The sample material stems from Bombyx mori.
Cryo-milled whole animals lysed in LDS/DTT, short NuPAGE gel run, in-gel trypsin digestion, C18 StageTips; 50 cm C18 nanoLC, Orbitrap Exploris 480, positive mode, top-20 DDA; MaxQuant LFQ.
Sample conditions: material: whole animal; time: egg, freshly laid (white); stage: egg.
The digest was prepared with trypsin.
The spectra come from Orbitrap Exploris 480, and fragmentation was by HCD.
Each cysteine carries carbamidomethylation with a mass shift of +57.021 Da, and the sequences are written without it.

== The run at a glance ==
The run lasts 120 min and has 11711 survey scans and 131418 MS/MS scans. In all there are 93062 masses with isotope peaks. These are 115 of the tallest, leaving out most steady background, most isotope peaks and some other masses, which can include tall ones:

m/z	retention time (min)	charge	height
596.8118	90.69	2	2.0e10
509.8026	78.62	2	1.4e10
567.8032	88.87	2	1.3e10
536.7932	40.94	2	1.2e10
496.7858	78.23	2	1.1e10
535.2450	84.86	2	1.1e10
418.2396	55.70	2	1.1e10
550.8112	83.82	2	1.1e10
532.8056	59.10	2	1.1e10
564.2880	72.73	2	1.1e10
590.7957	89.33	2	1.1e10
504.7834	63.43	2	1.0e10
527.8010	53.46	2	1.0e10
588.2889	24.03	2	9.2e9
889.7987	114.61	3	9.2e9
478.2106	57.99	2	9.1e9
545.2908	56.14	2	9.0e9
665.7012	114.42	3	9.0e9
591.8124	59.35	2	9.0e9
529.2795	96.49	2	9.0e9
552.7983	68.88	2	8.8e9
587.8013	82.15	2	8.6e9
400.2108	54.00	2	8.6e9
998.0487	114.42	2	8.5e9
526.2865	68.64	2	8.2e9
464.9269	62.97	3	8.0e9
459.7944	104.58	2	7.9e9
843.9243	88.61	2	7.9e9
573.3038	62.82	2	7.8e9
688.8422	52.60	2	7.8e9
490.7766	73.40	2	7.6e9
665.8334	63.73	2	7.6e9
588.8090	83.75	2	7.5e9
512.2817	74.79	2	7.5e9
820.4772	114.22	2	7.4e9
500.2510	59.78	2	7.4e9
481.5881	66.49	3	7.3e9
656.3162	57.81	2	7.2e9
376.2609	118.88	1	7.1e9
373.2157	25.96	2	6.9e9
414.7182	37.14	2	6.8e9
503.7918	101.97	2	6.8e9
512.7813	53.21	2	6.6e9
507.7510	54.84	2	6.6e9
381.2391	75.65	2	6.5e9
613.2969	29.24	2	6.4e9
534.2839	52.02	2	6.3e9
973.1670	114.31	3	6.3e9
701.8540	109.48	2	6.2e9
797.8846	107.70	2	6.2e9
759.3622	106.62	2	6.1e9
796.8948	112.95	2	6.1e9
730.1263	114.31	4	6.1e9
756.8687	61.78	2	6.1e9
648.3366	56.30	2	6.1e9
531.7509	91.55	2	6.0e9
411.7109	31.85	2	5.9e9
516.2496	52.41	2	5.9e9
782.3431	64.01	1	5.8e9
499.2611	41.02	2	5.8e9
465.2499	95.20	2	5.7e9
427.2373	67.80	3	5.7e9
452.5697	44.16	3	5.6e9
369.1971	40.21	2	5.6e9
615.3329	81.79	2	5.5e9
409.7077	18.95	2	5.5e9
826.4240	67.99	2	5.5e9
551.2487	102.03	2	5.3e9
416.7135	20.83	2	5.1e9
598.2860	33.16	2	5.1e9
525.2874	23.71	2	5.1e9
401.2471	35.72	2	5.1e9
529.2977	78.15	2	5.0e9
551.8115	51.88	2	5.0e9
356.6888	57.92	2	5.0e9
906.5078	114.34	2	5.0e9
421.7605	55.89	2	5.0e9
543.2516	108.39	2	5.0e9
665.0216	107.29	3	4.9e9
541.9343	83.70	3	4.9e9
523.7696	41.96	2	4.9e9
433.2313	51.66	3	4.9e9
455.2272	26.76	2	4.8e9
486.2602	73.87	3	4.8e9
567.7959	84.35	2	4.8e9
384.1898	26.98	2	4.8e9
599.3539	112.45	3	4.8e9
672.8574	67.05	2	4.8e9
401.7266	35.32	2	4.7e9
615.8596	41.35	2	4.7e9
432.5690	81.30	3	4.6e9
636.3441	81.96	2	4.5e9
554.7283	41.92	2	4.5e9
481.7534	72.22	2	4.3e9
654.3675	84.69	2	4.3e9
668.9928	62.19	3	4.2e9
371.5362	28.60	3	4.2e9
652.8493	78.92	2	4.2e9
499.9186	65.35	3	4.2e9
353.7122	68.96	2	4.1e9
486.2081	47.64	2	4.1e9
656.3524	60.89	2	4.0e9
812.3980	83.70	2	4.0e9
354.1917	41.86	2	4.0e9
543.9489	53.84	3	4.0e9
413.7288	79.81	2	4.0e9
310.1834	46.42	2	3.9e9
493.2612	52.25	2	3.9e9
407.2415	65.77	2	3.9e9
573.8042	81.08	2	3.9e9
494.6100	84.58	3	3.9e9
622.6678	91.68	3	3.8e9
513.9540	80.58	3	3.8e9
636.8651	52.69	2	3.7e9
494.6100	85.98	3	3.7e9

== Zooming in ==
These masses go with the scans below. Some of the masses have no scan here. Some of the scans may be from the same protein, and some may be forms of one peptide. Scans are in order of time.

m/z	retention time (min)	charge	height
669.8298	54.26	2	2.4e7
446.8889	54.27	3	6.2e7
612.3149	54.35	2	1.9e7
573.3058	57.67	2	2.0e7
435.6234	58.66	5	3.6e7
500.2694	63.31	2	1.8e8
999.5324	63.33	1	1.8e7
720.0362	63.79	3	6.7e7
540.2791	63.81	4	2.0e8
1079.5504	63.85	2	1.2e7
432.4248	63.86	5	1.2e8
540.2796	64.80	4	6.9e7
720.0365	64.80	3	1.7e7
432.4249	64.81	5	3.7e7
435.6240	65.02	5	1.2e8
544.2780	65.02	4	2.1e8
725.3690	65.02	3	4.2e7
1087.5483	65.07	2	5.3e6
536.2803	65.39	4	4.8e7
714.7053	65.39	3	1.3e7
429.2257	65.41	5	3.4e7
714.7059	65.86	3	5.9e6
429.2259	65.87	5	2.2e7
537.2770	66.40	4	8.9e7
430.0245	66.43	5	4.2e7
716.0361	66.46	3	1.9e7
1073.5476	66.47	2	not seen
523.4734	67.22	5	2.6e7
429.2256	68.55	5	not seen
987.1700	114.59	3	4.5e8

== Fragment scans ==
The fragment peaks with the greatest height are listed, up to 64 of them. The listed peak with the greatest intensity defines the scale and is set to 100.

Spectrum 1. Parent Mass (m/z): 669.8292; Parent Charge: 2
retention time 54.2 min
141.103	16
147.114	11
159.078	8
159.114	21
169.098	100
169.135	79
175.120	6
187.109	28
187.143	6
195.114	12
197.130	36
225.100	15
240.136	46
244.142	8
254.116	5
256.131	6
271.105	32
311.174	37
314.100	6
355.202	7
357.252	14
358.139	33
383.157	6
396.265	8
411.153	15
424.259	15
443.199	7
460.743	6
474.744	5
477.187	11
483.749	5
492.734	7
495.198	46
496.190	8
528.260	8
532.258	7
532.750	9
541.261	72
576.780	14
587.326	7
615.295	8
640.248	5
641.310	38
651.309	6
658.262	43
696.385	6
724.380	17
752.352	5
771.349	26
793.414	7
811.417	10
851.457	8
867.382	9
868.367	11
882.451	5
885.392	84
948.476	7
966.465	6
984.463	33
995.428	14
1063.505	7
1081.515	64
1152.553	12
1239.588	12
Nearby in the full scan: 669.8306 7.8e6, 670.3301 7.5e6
Possible peptides:
  VSAPVNLYHSHD (99%)
Source protein: Egg-specific protein (693022, Q17219)
Fragment ions: y2 (271.105), y3 (358.139), y4 (495.198), y5 (658.262), y6 (771.349), y7 (885.392), y7++ (443.199), y8 (984.463), y8++ (492.734), y9 (1081.515), y9++ (541.261), y10 (1152.553), y10++ (576.780), y11 (1239.588), b2 (187.109), b4 (355.202), y4-H2O (477.187), y5-H2O (640.248), y7-H2O (867.382), y7-NH3 (868.367), y9-H2O (1063.505), y9-H2O++ (532.258), y9-NH3++ (532.750), b2-H2O (169.098), b3-H2O (240.136), a2 (159.114), int SA (159.078), int PV-CO (169.135), int PV (197.130), int HS (225.100), int SAP (256.131), int PVN (311.174), int PVNL (424.259), int NLYH (528.260), int PVNLY (587.326), int PVNLYH (724.380)

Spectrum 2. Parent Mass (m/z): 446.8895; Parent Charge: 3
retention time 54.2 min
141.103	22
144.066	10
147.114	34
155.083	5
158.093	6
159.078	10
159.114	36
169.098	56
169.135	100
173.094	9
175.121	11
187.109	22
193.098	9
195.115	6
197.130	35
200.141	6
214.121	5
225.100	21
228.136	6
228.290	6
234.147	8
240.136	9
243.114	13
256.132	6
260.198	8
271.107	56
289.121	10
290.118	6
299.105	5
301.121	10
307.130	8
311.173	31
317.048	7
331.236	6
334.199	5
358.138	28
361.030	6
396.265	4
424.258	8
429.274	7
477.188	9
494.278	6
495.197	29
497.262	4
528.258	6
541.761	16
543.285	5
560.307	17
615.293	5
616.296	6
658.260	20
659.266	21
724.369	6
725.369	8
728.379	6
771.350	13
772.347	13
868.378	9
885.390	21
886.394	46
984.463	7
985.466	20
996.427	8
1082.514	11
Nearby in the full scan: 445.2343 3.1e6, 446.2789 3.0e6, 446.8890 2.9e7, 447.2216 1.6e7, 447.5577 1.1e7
The same neutral mass as scan 1, in a different charge state and at about the same time. Recurring here: scan 1's b2, y2, y3, y4, y5, y6, y7 and y8.
Possible peptides:
  VSAPVNLYHSHD (99%)
Source protein: Egg-specific protein (693022, Q17219)
Fragment ions: y2 (271.107), y3 (358.138), y4 (495.197), y5 (658.260), y6 (771.350), y7 (885.390), y8 (984.463), b2 (187.109), y4-H2O (477.188), b2-H2O (169.098), b3-H2O (240.136), a2 (159.114), int SAP (256.132), int PVN (311.173), int PVNL (424.258), int NLYH (528.258)

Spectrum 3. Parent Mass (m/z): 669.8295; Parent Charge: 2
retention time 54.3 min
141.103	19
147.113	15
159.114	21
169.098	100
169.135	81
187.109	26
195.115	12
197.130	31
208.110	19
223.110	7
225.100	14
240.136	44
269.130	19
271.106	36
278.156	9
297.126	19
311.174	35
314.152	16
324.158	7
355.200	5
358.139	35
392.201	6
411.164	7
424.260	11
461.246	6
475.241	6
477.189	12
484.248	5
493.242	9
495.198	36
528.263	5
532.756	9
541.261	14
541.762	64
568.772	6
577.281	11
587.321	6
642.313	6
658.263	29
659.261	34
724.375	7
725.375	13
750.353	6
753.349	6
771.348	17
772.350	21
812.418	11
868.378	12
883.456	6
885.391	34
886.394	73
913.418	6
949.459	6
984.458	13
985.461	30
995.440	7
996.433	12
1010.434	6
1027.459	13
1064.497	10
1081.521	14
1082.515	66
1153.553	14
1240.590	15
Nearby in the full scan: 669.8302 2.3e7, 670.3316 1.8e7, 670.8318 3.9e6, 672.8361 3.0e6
The same precursor as scan 1 and at about the same time. The peaks in common include scan 1's y3, y4, y5, y6, y7, y8, y9 and y9++.
Possible peptides:
  VSAPVNLYHSHD (99%)
Source protein: Egg-specific protein (693022, Q17219)
Fragment ions: y2 (271.106), y3 (358.139), y4 (495.198), y5 (658.263), y6 (771.348), y7 (885.391), y8 (984.458), y9 (1081.521), y9++ (541.261), b2 (187.109), b4 (355.200), y4-H2O (477.189), y9-NH3 (1064.497), b2-H2O (169.098), b3-H2O (240.136), a2 (159.114), int PVN (311.174), int PVNL (424.260), int NLYH (528.263), int PVNLY (587.321)

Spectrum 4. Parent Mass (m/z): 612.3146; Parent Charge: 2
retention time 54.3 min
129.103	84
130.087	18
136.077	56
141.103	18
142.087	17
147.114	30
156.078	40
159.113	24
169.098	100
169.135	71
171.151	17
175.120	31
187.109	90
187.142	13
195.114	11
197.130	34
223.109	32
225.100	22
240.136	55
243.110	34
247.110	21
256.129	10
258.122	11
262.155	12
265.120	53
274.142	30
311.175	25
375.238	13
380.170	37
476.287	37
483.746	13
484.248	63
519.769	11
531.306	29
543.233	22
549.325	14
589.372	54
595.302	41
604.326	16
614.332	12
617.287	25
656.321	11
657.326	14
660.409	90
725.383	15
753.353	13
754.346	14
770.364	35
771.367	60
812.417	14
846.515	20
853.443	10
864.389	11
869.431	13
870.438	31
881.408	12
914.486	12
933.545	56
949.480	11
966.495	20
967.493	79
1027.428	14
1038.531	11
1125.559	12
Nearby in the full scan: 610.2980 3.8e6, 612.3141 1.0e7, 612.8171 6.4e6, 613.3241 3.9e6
Relative to scan 1, this peptide measures about 115.03 Da lighter. The peaks in common include that scan's b2. Shifted by that mass: that scan's y2 to 156.078 (y1 here), y3 to 243.110 (y2 here), y4 to 380.170 (y3 here), y5 to 543.233 (y4 here), y6 to 656.321 (y5 here).
Possible peptides:
  VSAPVNLYHSH (99%)
Source protein: Egg-specific protein (693022, Q17219)
Fragment ions: y1 (156.078), y2 (243.110), y3 (380.170), y4 (543.233), y5 (656.321), y6 (770.364), y7 (869.431), y8 (966.495), y8++ (483.746), b2 (187.109), y2-H2O (225.100), b2-H2O (169.098), b3-H2O (240.136), a2 (159.113), int SAP (256.129), int PVN (311.175), immonium Y (136.077)

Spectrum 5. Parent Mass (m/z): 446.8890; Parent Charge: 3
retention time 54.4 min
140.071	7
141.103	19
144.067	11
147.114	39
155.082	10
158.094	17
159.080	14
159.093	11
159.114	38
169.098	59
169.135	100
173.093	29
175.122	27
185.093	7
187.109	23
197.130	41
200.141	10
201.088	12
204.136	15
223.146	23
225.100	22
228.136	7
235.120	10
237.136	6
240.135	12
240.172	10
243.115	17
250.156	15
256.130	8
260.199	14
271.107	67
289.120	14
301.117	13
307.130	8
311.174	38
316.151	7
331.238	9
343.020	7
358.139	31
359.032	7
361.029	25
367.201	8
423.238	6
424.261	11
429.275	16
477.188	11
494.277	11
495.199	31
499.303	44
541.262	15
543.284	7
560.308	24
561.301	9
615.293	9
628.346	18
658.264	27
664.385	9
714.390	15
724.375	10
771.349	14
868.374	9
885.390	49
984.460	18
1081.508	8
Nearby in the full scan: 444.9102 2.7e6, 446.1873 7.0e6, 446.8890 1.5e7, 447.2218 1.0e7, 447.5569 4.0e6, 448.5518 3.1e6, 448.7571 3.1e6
Same neutral mass as scan 3, in a different charge state and at about the same time. The peaks in common include scan 3's y3, y4, y5, y6, y7, y8, y9 and y9++.
Possible peptides:
  VSAPVNLYHSHD (99%)
Source protein: Egg-specific protein (693022, Q17219)
Fragment ions: y2 (271.107), y3 (358.139), y4 (495.199), y5 (658.264), y6 (771.349), y7 (885.390), y8 (984.460), y9 (1081.508), y9++ (541.262), b2 (187.109), y4-H2O (477.188), y7-NH3 (868.374), b2-H2O (169.098), b3-H2O (240.135), a2 (159.114), int SAP (256.130), int PVN (311.174), int PVNL (424.261)

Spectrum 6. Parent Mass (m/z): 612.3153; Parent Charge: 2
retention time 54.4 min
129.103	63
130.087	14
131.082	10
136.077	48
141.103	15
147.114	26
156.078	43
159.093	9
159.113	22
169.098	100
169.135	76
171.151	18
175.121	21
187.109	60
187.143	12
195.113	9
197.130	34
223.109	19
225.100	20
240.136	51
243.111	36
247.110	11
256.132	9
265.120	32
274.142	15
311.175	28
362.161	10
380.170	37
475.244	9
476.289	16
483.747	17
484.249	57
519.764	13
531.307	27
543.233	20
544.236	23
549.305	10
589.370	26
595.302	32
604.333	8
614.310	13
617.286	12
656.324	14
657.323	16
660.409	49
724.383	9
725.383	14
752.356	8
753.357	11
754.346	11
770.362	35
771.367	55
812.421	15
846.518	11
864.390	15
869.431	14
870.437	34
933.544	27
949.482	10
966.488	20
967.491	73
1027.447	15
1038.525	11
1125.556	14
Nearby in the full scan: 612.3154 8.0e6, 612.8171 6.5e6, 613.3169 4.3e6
The same precursor as scan 4 and at about the same time. The peaks in common include that scan's y2, y3, y4, y5, y6, y7, y8 and y8++.
Possible peptides:
  VSAPVNLYHSH (99%)
Source protein: Egg-specific protein (693022, Q17219)
Fragment ions: y1 (156.078), y2 (243.111), y3 (380.170), y4 (543.233), y5 (656.324), y6 (770.362), y7 (869.431), y8 (966.488), y8++ (483.747), b2 (187.109), y2-H2O (225.100), y3-H2O (362.161), y6-H2O (752.356), b2-H2O (169.098), b3-H2O (240.136), a2 (159.113), int SAP (256.132), int PVN (311.175), int PVNLYH (724.383), immonium Y (136.077)

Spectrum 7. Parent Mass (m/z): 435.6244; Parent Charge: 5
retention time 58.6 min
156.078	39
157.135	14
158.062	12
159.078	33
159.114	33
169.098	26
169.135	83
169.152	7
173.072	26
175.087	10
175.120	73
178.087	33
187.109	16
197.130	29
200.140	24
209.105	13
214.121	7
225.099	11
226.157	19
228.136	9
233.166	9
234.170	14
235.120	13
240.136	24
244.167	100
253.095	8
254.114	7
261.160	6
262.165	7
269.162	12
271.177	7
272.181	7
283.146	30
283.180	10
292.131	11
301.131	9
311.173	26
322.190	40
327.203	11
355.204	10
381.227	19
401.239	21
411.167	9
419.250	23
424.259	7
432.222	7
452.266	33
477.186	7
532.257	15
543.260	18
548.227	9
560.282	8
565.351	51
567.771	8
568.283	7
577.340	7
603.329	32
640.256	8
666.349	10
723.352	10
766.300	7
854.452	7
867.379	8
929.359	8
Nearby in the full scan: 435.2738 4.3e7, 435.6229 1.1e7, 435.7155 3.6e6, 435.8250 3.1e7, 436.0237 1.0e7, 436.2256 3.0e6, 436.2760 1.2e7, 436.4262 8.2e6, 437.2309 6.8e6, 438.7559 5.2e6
Possible peptides:
  VSAPVNLYHSHDAW[Dioxidation]LAHPK (40%)
Source protein: Egg-specific protein (693022, Q17219), if the peptide is right
Fragment ions: y2 (244.167), y3 (381.227), y4 (452.266), y5 (565.351), y5++ (283.180), y7 (854.452), b2 (187.109), b4 (355.204), y2-H2O (226.157), b2-H2O (169.098), b3-H2O (240.136), a2 (159.114), a4 (327.203), precursor-NH3^5 (432.222), int PVN (311.173), int LAH (322.190), int SHDA (411.167), int PVNL (424.259), int HSHD (477.186)

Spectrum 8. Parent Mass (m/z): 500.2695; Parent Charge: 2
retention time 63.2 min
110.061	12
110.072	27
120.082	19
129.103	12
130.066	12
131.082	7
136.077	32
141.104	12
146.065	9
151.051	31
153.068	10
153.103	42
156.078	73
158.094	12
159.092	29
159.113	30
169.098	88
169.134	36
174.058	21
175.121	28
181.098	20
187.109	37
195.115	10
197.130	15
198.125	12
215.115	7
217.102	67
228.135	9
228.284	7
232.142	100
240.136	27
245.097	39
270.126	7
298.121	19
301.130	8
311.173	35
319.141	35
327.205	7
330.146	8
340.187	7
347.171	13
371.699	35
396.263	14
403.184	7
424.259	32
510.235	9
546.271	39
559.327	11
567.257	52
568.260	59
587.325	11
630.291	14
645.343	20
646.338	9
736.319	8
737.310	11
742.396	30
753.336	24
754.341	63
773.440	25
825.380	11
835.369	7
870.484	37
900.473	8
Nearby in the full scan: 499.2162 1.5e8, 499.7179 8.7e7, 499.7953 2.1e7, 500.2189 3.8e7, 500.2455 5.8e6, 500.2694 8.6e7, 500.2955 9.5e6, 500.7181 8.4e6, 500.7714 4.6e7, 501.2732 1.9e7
Against scan 4, this peptide measures about 224.09 Da lighter. Shared peaks include scan 4's b2 and y1. Moved by the same mass, divided by the ion's charge: that scan's y4 to 319.141 (y2 here), y6 to 546.271 (y4 here), y7 to 645.343 (y5 here), y8 to 742.396 (y6 here), y8++ to 371.699 (y6++ here).
Possible peptides:
  VSAPVNLYH (99%)
Source protein: Egg-specific protein (693022, Q17219)
Fragment ions: y1 (156.078), y2 (319.141), y4 (546.271), y5 (645.343), y6 (742.396), y6++ (371.699), y8 (900.473), b2 (187.109), y2-H2O (301.130), b2-H2O (169.098), b3-H2O (240.136), a2 (159.113), int PVN (311.173), int VNL (327.205), int PVNL (424.259), int PVNLY (587.325), immonium H (110.072), immonium Y (136.077)

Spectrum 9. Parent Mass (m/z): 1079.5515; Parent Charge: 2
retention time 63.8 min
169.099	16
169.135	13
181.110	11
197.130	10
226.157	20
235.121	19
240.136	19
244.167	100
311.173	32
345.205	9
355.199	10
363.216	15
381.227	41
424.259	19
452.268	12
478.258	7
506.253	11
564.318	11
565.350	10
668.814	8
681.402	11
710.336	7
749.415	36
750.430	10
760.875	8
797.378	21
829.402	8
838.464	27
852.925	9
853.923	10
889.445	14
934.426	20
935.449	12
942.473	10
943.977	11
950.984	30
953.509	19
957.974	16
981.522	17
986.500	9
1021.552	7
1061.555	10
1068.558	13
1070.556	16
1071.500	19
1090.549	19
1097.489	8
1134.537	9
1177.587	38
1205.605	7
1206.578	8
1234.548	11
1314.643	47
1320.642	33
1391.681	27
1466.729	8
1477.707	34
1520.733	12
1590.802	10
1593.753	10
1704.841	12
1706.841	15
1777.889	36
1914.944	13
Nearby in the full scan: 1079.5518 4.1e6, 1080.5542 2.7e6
Compared with scan 2, this peptide measures about 819.44 Da heavier. Shifted by that mass: scan 2's y2 to 1090.549 (y9 here), y3 to 1177.587 (y10 here), y4 to 1314.643 (y11 here), y5 to 1477.707 (y12 here), y6 to 1590.802 (y13 here).
Possible peptides:
  VSAPVNLYHSHDAW[Oxidation]LAHPK (90%)
Source protein: Egg-specific protein (693022, Q17219)
Fragment ions: y2 (244.167), y3 (381.227), y4 (452.268), y5 (565.350), y7 (838.464), y9 (1090.549), y10 (1177.587), y11 (1314.643), y12 (1477.707), y13 (1590.802), y14 (1704.841), y14++ (852.925), y16++ (950.984), y17++ (986.500), b4 (355.199), b7 (681.402), b9 (981.522), b10 (1068.558), b11 (1205.605), b12 (1320.642), b13 (1391.681), b14 (1593.753), b14++ (797.378), b15 (1706.841), b15++ (853.923), b16 (1777.889), b16++ (889.445), b17 (1914.944), b17++ (957.974), y2-H2O (226.157), y3-H2O (363.216), y16-NH3++ (942.473), b2-H2O (169.099), b3-H2O (240.136), precursor-H2O++ (1070.556), int PV-CO (169.135), int PV (197.130), int HP (235.121), int PVN (311.173), int PVNL (424.259)

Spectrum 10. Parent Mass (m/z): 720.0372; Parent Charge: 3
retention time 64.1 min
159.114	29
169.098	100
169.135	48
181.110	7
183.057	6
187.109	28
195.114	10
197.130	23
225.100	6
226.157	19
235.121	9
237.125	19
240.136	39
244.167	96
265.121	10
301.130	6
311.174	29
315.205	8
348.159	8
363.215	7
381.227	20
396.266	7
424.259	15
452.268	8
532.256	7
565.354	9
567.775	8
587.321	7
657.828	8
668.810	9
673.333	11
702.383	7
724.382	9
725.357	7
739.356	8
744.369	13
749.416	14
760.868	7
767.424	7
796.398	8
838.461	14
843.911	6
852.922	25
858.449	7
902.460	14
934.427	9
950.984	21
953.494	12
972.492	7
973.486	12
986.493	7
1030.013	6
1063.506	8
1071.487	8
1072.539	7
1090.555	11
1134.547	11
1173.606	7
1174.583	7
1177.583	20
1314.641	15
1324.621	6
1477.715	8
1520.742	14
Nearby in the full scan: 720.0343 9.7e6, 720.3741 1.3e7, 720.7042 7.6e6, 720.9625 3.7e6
The same neutral mass as scan 9, at another charge and at about the same time. Recurring here: scan 9's y7, y9, y10, y11, y12, y14++, y16++ and y17++.
Possible peptides:
  VSAPVNLYHSHDAW[Oxidation]LAHPK (90%)
Source protein: Egg-specific protein (693022, Q17219)
Fragment ions: y2 (244.167), y3 (381.227), y4 (452.268), y5 (565.354), y6 (767.424), y7 (838.461), y8 (953.494), y9 (1090.555), y10 (1177.583), y11 (1314.641), y11++ (657.828), y12 (1477.715), y12++ (739.356), y14++ (852.922), y15++ (902.460), y16++ (950.984), y17++ (986.493), y18++ (1030.013), b2 (187.109), y2-H2O (226.157), y3-H2O (363.215), y9-H2O (1072.539), y14-H2O++ (843.911), b2-H2O (169.098), b3-H2O (240.136), a2 (159.114), int PV-CO (169.135), int PV (197.130), int HS (225.100), int HP (235.121), int YH (301.130), int PVN (311.174), int PVNL (424.259), int PVNLY (587.321), int PVNLYH (724.382)

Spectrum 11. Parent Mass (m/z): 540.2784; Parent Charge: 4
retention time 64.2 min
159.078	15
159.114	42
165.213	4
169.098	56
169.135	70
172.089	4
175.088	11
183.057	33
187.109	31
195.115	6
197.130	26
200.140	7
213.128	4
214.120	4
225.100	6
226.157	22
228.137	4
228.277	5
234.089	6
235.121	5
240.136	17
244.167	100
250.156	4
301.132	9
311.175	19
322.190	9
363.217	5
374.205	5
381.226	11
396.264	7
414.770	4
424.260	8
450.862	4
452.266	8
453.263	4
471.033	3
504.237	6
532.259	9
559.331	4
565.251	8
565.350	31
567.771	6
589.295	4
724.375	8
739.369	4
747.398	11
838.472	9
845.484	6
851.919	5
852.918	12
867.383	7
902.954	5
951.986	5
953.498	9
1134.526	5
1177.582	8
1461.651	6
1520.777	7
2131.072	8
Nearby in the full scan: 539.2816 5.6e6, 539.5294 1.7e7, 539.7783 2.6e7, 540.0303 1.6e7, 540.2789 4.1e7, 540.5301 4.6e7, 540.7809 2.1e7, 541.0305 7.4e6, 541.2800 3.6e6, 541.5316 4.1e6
Same neutral mass as scan 9, at another charge and at about the same time. The peaks in common include that scan's y2, y3, y4, y5, y7, y10 and y14++.
Possible peptides:
  VSAPVNLYHSHDAW[Oxidation]LAHPK (70%)
Source protein: Egg-specific protein (693022, Q17219), if the peptide is right
Fragment ions: y2 (244.167), y3 (381.226), y4 (452.266), y5 (565.350), y7 (838.472), y8 (953.498), y10 (1177.582), y10++ (589.295), y12++ (739.369), y14++ (852.918), b2 (187.109), y2-H2O (226.157), y3-H2O (363.217), b2-H2O (169.098), b3-H2O (240.136), a2 (159.114), int SA (159.078), int PV-CO (169.135), int PV (197.130), int NL-CO (200.140), int VN (214.120), int HS (225.100), int NL (228.137), int HP (235.121), int YH (301.132), int PVN (311.175), int LAH (322.190), int PVNL (424.260)

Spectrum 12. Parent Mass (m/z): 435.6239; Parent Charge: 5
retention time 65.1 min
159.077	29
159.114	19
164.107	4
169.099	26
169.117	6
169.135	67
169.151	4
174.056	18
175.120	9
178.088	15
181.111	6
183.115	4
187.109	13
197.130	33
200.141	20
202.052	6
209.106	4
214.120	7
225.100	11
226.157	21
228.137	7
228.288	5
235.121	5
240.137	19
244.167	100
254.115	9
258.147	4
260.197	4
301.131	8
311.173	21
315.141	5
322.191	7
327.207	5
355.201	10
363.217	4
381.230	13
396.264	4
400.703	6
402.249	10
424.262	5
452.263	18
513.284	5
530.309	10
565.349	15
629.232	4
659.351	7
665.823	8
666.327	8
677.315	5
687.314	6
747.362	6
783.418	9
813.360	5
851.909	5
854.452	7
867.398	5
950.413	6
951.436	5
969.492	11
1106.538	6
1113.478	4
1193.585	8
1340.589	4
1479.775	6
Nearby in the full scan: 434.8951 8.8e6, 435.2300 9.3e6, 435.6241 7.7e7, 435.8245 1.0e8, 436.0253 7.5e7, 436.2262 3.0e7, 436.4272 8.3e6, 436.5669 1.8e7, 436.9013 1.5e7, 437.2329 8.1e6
Against scan 10, the neutral mass is about 15.99 Da heavier. The peaks in common include that scan's b2, y2, y3, y4 and y5. Shifted by that mass: scan 10's y6 to 783.418, y7 to 854.452, y8 to 969.492, y9 to 1106.538, y10 to 1193.585.
Possible peptides:
  VSAPVNLYHSHDAW[Dioxidation]LAHPK (90%)
Source protein: Egg-specific protein (693022, Q17219)
Fragment ions: y2 (244.167), y3 (381.230), y4 (452.263), y5 (565.349), y6 (783.418), y7 (854.452), y8 (969.492), y9 (1106.538), y10 (1193.585), y11++ (665.823), y12++ (747.362), b2 (187.109), b3 (258.147), b4 (355.201), y2-H2O (226.157), y3-H2O (363.217), y14-H2O++ (851.909), b2-H2O (169.099), b3-H2O (240.137), a2 (159.114), a4 (327.207), int PVN (311.173), int LAH (322.191), y11++ isotope (666.327)

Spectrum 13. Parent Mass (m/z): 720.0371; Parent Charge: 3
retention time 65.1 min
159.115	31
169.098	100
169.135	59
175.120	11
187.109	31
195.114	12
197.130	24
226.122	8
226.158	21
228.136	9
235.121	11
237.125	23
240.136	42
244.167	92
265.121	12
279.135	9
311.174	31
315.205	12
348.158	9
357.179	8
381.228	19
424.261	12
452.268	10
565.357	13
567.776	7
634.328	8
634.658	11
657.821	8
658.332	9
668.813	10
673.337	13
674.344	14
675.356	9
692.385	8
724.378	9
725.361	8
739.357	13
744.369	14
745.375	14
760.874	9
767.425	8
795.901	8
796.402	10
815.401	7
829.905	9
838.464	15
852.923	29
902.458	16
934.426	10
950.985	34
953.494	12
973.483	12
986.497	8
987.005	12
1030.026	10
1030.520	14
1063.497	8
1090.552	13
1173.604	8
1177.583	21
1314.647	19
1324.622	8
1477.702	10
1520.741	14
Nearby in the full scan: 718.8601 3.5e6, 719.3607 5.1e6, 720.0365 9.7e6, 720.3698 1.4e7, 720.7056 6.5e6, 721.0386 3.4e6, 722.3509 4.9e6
The same precursor as scan 10. Shared peaks include scan 10's y11++, y12, y12++, y14++, y15++, y16++, y17++ and y18++.
Possible peptides:
  VSAPVNLYHSHDAW[Oxidation]LAHPK (75%)
Source protein: Egg-specific protein (693022, Q17219), if the peptide is right
Fragment ions: y2 (244.167), y3 (381.228), y4 (452.268), y6 (767.425), y7 (838.464), y8 (953.494), y9 (1090.552), y10 (1177.583), y11 (1314.647), y11++ (657.821), y12 (1477.702), y12++ (739.357), y13++ (795.901), y14++ (852.923), y15++ (902.458), y16++ (950.985), y16+++ (634.328), y17++ (986.497), y18++ (1030.026), b2 (187.109), y2-H2O (226.158), b2-H2O (169.098), b3-H2O (240.136), a2 (159.115), int PV-CO (169.135), int PV (197.130), int NL (228.136), int HP (235.121), int PVN (311.174), int PVNL (424.261), int PVNLYH (724.378), y16+++ isotope (634.658), y13++ isotope (796.402), y17++ isotope (987.005), y18++ isotope (1030.520)

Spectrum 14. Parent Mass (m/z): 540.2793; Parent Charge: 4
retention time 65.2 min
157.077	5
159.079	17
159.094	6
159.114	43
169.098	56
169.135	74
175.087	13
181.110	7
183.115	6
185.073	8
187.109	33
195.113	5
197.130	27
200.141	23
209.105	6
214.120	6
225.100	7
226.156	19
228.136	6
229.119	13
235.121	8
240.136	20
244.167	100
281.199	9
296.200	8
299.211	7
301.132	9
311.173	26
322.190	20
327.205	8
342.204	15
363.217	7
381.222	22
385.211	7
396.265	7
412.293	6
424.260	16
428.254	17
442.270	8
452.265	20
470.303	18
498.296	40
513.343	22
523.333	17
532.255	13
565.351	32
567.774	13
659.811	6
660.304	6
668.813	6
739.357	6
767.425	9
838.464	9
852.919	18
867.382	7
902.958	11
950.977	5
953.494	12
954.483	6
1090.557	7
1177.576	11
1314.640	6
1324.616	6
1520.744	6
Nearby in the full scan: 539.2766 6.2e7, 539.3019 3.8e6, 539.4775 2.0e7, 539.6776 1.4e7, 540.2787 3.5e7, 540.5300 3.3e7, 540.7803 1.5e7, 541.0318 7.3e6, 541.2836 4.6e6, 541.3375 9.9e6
The same neutral mass as scan 9, in a different charge state. Recurring here: that scan's y4, y5, y7, y9, y10, y11, y14++ and y16++.
Possible peptides:
  VSAPVNLYHSHDAW[Oxidation]LAHPK (90%)
Source protein: Egg-specific protein (693022, Q17219)
Fragment ions: y2 (244.167), y3 (381.222), y4 (452.265), y5 (565.351), y6 (767.425), y7 (838.464), y8 (953.494), y9 (1090.557), y10 (1177.576), y11 (1314.640), y12++ (739.357), y14++ (852.919), y16++ (950.977), b2 (187.109), y2-H2O (226.156), y3-H2O (363.217), b2-H2O (169.098), b3-H2O (240.136), a2 (159.114), int SA (159.079), int PV-CO (169.135), int AH-CO (181.110), int PV (197.130), int NL-CO (200.141), int AH (209.105), int VN (214.120), int HS (225.100), int NL (228.136), int HP (235.121), int YH (301.132), int PVN (311.173), int LAH (322.190), int VNL (327.205), int PVNL (424.260), immonium W (159.094)

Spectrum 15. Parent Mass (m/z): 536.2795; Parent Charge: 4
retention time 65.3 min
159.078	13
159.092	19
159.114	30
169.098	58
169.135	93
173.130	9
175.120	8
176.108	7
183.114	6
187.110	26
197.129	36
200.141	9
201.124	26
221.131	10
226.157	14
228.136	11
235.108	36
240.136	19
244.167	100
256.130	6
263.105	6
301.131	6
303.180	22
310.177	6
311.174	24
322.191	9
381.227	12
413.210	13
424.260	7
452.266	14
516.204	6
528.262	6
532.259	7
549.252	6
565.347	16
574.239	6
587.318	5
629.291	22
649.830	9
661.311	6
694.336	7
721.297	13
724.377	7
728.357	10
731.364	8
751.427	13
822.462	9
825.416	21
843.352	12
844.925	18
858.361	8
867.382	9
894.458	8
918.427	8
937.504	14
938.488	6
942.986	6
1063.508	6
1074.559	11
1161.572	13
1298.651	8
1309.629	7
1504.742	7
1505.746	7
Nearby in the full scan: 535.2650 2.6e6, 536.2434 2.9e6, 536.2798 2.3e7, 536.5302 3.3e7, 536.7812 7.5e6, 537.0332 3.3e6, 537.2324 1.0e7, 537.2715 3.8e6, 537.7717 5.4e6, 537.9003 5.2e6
Relative to scan 14, the neutral mass is about 16.00 Da lighter. The peaks in common include scan 14's b2, y2, y3, y4 and y5. Shifted by that mass: scan 14's y6 to 751.427, y7 to 822.462, y8 to 937.504, y9 to 1074.559, y10 to 1161.572.
Possible peptides:
  VSAPVNLYHSHDAWLAHPK (99%)
Source protein: Egg-specific protein (693022, Q17219)
Fragment ions: y2 (244.167), y3 (381.227), y4 (452.266), y5 (565.347), y6 (751.427), y7 (822.462), y8 (937.504), y9 (1074.559), y10 (1161.572), y11 (1298.651), y11++ (649.830), y12++ (731.364), y14++ (844.925), y15++ (894.458), y16++ (942.986), b2 (187.110), y2-H2O (226.157), b2-H2O (169.098), b3-H2O (240.136), a2 (159.114), int SA (159.078), int PV-CO (169.135), int PV (197.129), int NL-CO (200.141), int NL (228.136), int SAP (256.130), int YH (301.131), int PVN (311.174), int LAH (322.191), int PVNL (424.260), int NLYH (528.262), immonium W (159.092)

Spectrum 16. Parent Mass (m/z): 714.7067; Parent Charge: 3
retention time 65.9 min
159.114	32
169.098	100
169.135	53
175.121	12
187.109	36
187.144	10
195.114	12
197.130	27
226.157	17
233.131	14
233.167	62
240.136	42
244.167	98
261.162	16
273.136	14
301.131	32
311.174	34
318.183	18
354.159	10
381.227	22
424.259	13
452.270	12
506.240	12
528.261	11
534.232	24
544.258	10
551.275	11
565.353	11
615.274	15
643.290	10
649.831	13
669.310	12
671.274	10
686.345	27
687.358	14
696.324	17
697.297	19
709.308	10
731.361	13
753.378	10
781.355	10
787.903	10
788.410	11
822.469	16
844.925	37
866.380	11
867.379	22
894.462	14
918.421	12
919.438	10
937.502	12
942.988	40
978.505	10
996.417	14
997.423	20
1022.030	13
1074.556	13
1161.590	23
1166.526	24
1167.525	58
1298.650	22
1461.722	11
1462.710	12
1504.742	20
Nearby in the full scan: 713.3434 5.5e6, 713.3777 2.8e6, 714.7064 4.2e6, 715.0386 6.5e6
Same neutral mass as scan 15, at another charge. Shared peaks include that scan's y9, y10, y11, y11++, y12++, y14++, y15++ and y16++.
Possible peptides:
  VSAPVNLYHSHDAWLAHPK (99%)
Source protein: Egg-specific protein (693022, Q17219)
Fragment ions: y2 (244.167), y3 (381.227), y4 (452.270), y5 (565.353), y7 (822.469), y8 (937.502), y9 (1074.556), y10 (1161.590), y11 (1298.650), y11++ (649.831), y12 (1461.722), y12++ (731.361), y13++ (787.903), y14++ (844.925), y15++ (894.462), y16++ (942.988), y17++ (978.505), y18++ (1022.030), b2 (187.109), y2-H2O (226.157), b2-H2O (169.098), b3-H2O (240.136), a2 (159.114), int PV-CO (169.135), int PV (197.130), int YH-CO (273.136), int YH (301.131), int PVN (311.174), int PVNL (424.259), int NLYH (528.261), y13++ isotope (788.410)

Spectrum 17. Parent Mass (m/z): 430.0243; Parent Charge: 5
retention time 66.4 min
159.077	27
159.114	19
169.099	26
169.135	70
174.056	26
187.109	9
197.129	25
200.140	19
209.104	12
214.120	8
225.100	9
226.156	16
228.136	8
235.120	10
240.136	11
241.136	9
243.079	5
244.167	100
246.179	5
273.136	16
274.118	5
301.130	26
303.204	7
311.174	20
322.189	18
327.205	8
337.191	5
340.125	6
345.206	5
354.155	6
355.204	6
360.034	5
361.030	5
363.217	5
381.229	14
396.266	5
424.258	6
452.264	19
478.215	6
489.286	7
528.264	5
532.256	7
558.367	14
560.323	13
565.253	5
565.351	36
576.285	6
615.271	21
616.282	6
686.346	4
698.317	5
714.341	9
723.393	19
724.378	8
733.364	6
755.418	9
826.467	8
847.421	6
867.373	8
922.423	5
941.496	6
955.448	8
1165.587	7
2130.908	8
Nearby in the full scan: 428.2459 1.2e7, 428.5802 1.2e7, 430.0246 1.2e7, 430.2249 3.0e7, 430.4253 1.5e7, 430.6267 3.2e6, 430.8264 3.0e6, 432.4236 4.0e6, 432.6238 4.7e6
Against scan 16, this peptide measures about 3.99 Da heavier. Recurring here: scan 16's b2, y2, y3, y4 and y5. Shifted by that mass, divided by the ion's charge: that scan's y7 to 826.467, y8 to 941.496, y10 to 1165.587, y12++ to 733.364.
Possible peptides:
  VSAPVNLYHSHDAW[Trp->Kynurenin]LAHPK (90%)
Source protein: Egg-specific protein (693022, Q17219)
Fragment ions: y2 (244.167), y3 (381.229), y4 (452.264), y5 (565.351), y6 (755.418), y7 (826.467), y8 (941.496), y10 (1165.587), y12++ (733.364), b2 (187.109), b4 (355.204), y2-H2O (226.156), y3-H2O (363.217), b2-H2O (169.099), b3-H2O (240.136), b4-H2O (337.191), a2 (159.114), a4 (327.205), int PVN (311.174), int LAH (322.189), int PVNL (424.258), int NLYH (528.264)

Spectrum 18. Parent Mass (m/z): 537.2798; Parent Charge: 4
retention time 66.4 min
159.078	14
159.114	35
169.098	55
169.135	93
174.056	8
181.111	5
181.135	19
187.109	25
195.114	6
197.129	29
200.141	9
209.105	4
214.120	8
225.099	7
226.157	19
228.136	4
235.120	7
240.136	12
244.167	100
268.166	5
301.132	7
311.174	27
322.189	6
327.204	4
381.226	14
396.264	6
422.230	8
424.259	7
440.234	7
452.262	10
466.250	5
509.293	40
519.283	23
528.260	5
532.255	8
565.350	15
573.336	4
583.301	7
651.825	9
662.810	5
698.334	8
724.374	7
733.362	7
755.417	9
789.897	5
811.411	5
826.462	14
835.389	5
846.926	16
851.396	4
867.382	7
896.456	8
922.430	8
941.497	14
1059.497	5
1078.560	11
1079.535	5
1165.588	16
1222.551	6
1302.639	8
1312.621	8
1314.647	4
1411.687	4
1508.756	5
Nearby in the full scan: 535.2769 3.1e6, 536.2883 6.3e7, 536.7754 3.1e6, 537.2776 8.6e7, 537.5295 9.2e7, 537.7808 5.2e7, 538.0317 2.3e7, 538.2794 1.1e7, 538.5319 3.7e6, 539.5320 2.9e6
Same neutral mass as scan 17, at another charge and at about the same time. Recurring here: that scan's y3, y4, y5, y6, y7, y8, y10 and y12++.
Possible peptides:
  VSAPVNLYHSHDAW[Trp->Kynurenin]LAHPK (90%)
Source protein: Egg-specific protein (693022, Q17219)
Fragment ions: y2 (244.167), y3 (381.226), y4 (452.262), y5 (565.350), y6 (755.417), y7 (826.462), y8 (941.497), y9 (1078.560), y10 (1165.588), y10++ (583.301), y11 (1302.639), y11++ (651.825), y12++ (733.362), y13++ (789.897), y14++ (846.926), y15++ (896.456), b2 (187.109), y2-H2O (226.157), b2-H2O (169.098), b3-H2O (240.136), a2 (159.114), int SA (159.078), int PV-CO (169.135), int AH-CO (181.111), int PV (197.129), int NL-CO (200.141), int AH (209.105), int VN (214.120), int HS (225.099), int NL (228.136), int HP (235.120), int APV (268.166), int YH (301.132), int PVN (311.174), int LAH (322.189), int VNL (327.204), int PVNL (424.259), int NLYH (528.260)

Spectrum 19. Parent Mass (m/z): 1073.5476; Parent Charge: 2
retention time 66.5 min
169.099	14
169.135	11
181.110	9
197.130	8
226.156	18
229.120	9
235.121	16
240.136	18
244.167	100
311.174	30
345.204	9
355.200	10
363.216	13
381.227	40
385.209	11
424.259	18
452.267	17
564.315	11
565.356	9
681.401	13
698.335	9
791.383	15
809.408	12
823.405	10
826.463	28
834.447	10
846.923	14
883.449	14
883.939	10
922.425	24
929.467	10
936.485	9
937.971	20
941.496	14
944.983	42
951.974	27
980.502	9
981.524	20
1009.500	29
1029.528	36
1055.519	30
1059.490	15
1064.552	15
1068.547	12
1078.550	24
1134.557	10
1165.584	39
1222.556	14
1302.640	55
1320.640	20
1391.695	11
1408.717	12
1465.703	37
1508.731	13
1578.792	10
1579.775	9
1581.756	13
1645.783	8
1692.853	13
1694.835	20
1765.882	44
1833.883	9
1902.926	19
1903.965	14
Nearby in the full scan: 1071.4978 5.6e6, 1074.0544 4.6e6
The same neutral mass as scan 17, in a different charge state and at about the same time. Shared peaks include scan 17's b4, y2, y3, y4, y5, y7, y8 and y10.
Possible peptides:
  VSAPVNLYHSHDAW[Trp->Kynurenin]LAHPK (90%)
Source protein: Egg-specific protein (693022, Q17219)
Fragment ions: y2 (244.167), y3 (381.227), y4 (452.267), y5 (565.356), y7 (826.463), y8 (941.496), y9 (1078.550), y10 (1165.584), y11 (1302.640), y12 (1465.703), y13 (1578.792), y14 (1692.853), y14++ (846.923), y16++ (944.983), y17++ (980.502), b4 (355.200), b7 (681.401), b9 (981.524), b10 (1068.547), b12 (1320.640), b13 (1391.695), b14 (1581.756), b14++ (791.383), b15 (1694.835), b16 (1765.882), b16++ (883.449), b17 (1902.926), b17++ (951.974), y2-H2O (226.156), y3-H2O (363.216), b2-H2O (169.099), b3-H2O (240.136), precursor-H2O++ (1064.552), int PV-CO (169.135), int PV (197.130), int HP (235.121), int PVN (311.174), int PVNL (424.259)

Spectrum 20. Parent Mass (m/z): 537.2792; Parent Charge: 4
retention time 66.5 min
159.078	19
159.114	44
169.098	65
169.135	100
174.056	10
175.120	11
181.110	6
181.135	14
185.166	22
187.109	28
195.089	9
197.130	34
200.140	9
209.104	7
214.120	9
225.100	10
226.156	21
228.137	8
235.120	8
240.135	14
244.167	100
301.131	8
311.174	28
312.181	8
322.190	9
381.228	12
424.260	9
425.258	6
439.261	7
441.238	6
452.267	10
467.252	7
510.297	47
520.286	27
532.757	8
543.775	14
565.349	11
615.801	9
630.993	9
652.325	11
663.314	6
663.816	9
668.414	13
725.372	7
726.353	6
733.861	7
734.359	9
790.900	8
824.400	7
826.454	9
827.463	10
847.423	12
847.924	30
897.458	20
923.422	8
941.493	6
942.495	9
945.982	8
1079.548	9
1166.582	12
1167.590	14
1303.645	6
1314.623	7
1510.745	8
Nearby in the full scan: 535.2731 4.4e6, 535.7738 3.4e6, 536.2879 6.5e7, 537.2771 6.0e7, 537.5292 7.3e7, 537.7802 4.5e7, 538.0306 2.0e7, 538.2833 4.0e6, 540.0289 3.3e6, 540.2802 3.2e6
Possible peptides:
  VSAPVNLYHSHDAW[Trp->Kynurenin]LAHPK (40%)
Source protein: Egg-specific protein (693022, Q17219), if the peptide is right
Fragment ions: y2 (244.167), y3 (381.228), y4 (452.267), y5 (565.349), y7 (826.454), y8 (941.493), b2 (187.109), b15++ (847.924), y2-H2O (226.156), b2-H2O (169.098), b3-H2O (240.135), a2 (159.114), int PVN (311.174), int LAH (322.190), int PVNL (424.260)

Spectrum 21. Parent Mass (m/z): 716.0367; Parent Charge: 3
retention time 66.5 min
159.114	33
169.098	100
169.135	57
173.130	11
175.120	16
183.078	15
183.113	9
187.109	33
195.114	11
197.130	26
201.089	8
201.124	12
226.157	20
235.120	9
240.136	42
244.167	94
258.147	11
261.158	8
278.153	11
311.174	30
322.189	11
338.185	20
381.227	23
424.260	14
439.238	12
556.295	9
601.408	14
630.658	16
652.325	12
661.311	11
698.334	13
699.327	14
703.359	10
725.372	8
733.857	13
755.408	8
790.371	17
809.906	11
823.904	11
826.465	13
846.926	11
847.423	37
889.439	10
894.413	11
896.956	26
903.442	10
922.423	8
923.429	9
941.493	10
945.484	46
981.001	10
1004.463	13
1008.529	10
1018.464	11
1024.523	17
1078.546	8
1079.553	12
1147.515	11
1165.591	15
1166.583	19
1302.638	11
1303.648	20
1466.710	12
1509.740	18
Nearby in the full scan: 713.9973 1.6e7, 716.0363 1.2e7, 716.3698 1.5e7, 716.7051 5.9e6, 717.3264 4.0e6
The same neutral mass as scan 18, at another charge and at about the same time. Recurring here: that scan's y2, y3, y7, y8, y9, y10, y11 and y14++.
Possible peptides:
  VSAPVNLYHSHDAW[Trp->Kynurenin]LAHPK (80%)
Source protein: Egg-specific protein (693022, Q17219), if the peptide is right
Fragment ions: y2 (244.167), y3 (381.227), y7 (826.465), y8 (941.493), y9 (1078.546), y10 (1165.591), y11 (1302.638), y14++ (846.926), b2 (187.109), b3 (258.147), y2-H2O (226.157), b2-H2O (169.098), b3-H2O (240.136), a2 (159.114), int PVN (311.174), int LAH (322.189), int PVNL (424.260)

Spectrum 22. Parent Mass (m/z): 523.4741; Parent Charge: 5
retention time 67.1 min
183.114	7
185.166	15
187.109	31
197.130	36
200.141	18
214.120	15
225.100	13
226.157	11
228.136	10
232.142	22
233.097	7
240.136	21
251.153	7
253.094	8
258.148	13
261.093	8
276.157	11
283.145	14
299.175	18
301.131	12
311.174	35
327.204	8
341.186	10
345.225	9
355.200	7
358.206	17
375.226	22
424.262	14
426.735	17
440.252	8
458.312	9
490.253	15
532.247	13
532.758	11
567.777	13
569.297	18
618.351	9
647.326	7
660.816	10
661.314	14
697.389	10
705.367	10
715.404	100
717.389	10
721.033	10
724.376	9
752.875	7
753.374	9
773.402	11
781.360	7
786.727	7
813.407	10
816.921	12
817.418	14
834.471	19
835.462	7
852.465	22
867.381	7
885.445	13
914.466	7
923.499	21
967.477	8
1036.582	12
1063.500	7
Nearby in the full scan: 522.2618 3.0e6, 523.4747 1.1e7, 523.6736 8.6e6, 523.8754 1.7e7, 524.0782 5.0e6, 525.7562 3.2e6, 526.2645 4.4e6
Relative to scan 16, this peptide measures about 471.24 Da heavier. The peaks in common include that scan's b2. Shifted by that mass, divided by the ion's charge: that scan's y2 to 715.404 (y6 here), y3 to 852.465 (y7 here), y4 to 923.499 (y8 here), y5 to 1036.582 (y9 here), y11++ to 885.445 (y15++ here).
Possible peptides:
  VSAPVNLYHSHDAWLAHPKDVEK (99%)
Source protein: Egg-specific protein (693022, Q17219)
Fragment ions: y2 (276.157), y3 (375.226), y4 (490.253), y5 (618.351), y6 (715.404), y6++ (358.206), y7 (852.465), y7++ (426.735), y8 (923.499), y9 (1036.582), y13++ (773.402), y14++ (816.921), y15++ (885.445), b2 (187.109), b3 (258.148), b4 (355.200), y6-H2O (697.389), b3-H2O (240.136), a4 (327.204), int PV (197.130), int NL-CO (200.141), int VN (214.120), int HS (225.100), int PK (226.157), int NL (228.136), int HD (253.094), int YH (301.131), int PVN (311.174), int PKD (341.186), int PVNL (424.262), int PKDV (440.252), int PKDVE (569.297), y14++ isotope (817.418)

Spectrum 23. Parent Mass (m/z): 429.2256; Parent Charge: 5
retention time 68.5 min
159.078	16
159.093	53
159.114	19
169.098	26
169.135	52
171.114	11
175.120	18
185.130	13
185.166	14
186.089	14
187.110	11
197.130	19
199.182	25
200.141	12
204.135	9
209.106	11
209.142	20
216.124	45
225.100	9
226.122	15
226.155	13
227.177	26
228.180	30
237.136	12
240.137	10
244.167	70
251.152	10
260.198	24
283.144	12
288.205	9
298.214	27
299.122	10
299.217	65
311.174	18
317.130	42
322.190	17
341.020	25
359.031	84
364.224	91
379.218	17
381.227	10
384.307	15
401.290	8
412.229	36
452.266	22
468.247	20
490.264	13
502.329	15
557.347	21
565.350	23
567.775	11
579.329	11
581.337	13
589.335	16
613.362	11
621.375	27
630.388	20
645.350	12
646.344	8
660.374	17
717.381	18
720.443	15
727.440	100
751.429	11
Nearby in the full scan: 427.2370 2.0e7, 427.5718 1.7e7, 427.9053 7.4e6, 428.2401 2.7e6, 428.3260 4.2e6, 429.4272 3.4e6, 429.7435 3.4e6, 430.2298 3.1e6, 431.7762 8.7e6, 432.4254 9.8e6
Same neutral mass as scan 15, at another charge, but 3 min later. Shared peaks include scan 15's b2, y2, y3, y4, y5 and y6.
Possible peptides:
  VSAPVNLYHSHDAWLAHPK (90%)
Source protein: Egg-specific protein (693022, Q17219)
Fragment ions: y2 (244.167), y3 (381.227), y4 (452.266), y5 (565.350), y6 (751.429), b2 (187.110), y2-H2O (226.155), b2-H2O (169.098), b3-H2O (240.137), a2 (159.114), immonium W (159.093)

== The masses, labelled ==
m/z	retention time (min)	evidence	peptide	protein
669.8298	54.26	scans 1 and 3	VSAPVNLYHSHD	Egg-specific protein (Q17219)
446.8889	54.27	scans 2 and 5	VSAPVNLYHSHD	Egg-specific protein (Q17219)
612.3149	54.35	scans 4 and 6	VSAPVNLYHSH	Egg-specific protein (Q17219)
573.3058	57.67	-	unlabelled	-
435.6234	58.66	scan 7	VSAPVNLYHSHDAW[Dioxidation]LAHPK (only a guess)	Egg-specific protein (Q17219), if the peptide is right
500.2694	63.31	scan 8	VSAPVNLYH	Egg-specific protein (Q17219)
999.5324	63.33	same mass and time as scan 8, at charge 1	VSAPVNLYH	Egg-specific protein (Q17219)
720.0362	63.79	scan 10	VSAPVNLYHSHDAW[Oxidation]LAHPK	Egg-specific protein (Q17219)
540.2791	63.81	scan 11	VSAPVNLYHSHDAW[Oxidation]LAHPK (uncertain)	Egg-specific protein (Q17219), if the peptide is right
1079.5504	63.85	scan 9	VSAPVNLYHSHDAW[Oxidation]LAHPK	Egg-specific protein (Q17219)
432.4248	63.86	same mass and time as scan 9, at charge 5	VSAPVNLYHSHDAW[Oxidation]LAHPK	Egg-specific protein (Q17219)
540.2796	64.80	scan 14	VSAPVNLYHSHDAW[Oxidation]LAHPK	Egg-specific protein (Q17219)
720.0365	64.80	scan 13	VSAPVNLYHSHDAW[Oxidation]LAHPK (uncertain)	Egg-specific protein (Q17219), if the peptide is right
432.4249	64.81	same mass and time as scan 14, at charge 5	VSAPVNLYHSHDAW[Oxidation]LAHPK	Egg-specific protein (Q17219)
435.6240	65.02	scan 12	VSAPVNLYHSHDAW[Dioxidation]LAHPK	Egg-specific protein (Q17219)
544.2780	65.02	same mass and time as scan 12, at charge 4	VSAPVNLYHSHDAW[Dioxidation]LAHPK	Egg-specific protein (Q17219)
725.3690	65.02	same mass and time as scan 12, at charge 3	VSAPVNLYHSHDAW[Dioxidation]LAHPK	Egg-specific protein (Q17219)
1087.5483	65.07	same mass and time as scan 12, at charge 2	VSAPVNLYHSHDAW[Dioxidation]LAHPK	Egg-specific protein (Q17219)
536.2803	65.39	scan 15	VSAPVNLYHSHDAWLAHPK	Egg-specific protein (Q17219)
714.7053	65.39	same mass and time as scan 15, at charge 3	VSAPVNLYHSHDAWLAHPK	Egg-specific protein (Q17219)
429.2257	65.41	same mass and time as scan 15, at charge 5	VSAPVNLYHSHDAWLAHPK	Egg-specific protein (Q17219)
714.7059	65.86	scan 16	VSAPVNLYHSHDAWLAHPK	Egg-specific protein (Q17219)
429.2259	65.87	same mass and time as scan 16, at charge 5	VSAPVNLYHSHDAWLAHPK	Egg-specific protein (Q17219)
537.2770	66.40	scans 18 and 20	VSAPVNLYHSHDAW[Trp->Kynurenin]LAHPK	Egg-specific protein (Q17219)
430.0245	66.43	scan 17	VSAPVNLYHSHDAW[Trp->Kynurenin]LAHPK	Egg-specific protein (Q17219)
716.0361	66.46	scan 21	VSAPVNLYHSHDAW[Trp->Kynurenin]LAHPK (uncertain)	Egg-specific protein (Q17219), if the peptide is right
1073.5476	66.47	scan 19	VSAPVNLYHSHDAW[Trp->Kynurenin]LAHPK	Egg-specific protein (Q17219)
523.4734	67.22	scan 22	VSAPVNLYHSHDAWLAHPKDVEK	Egg-specific protein (Q17219)
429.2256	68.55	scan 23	VSAPVNLYHSHDAWLAHPK	Egg-specific protein (Q17219)
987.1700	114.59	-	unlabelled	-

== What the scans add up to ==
- Scans 1, 2, 3, 4, 5, 6, 8, 9, 10, 12, 14, 15, 16, 17, 18, 19, 22 and 23: 5 peptides of Egg-specific protein (693022, Q17219). These scans cover residues 490-512 of its 559 residues. Scans 7, 11, 13, 20 and 21 may belong here too.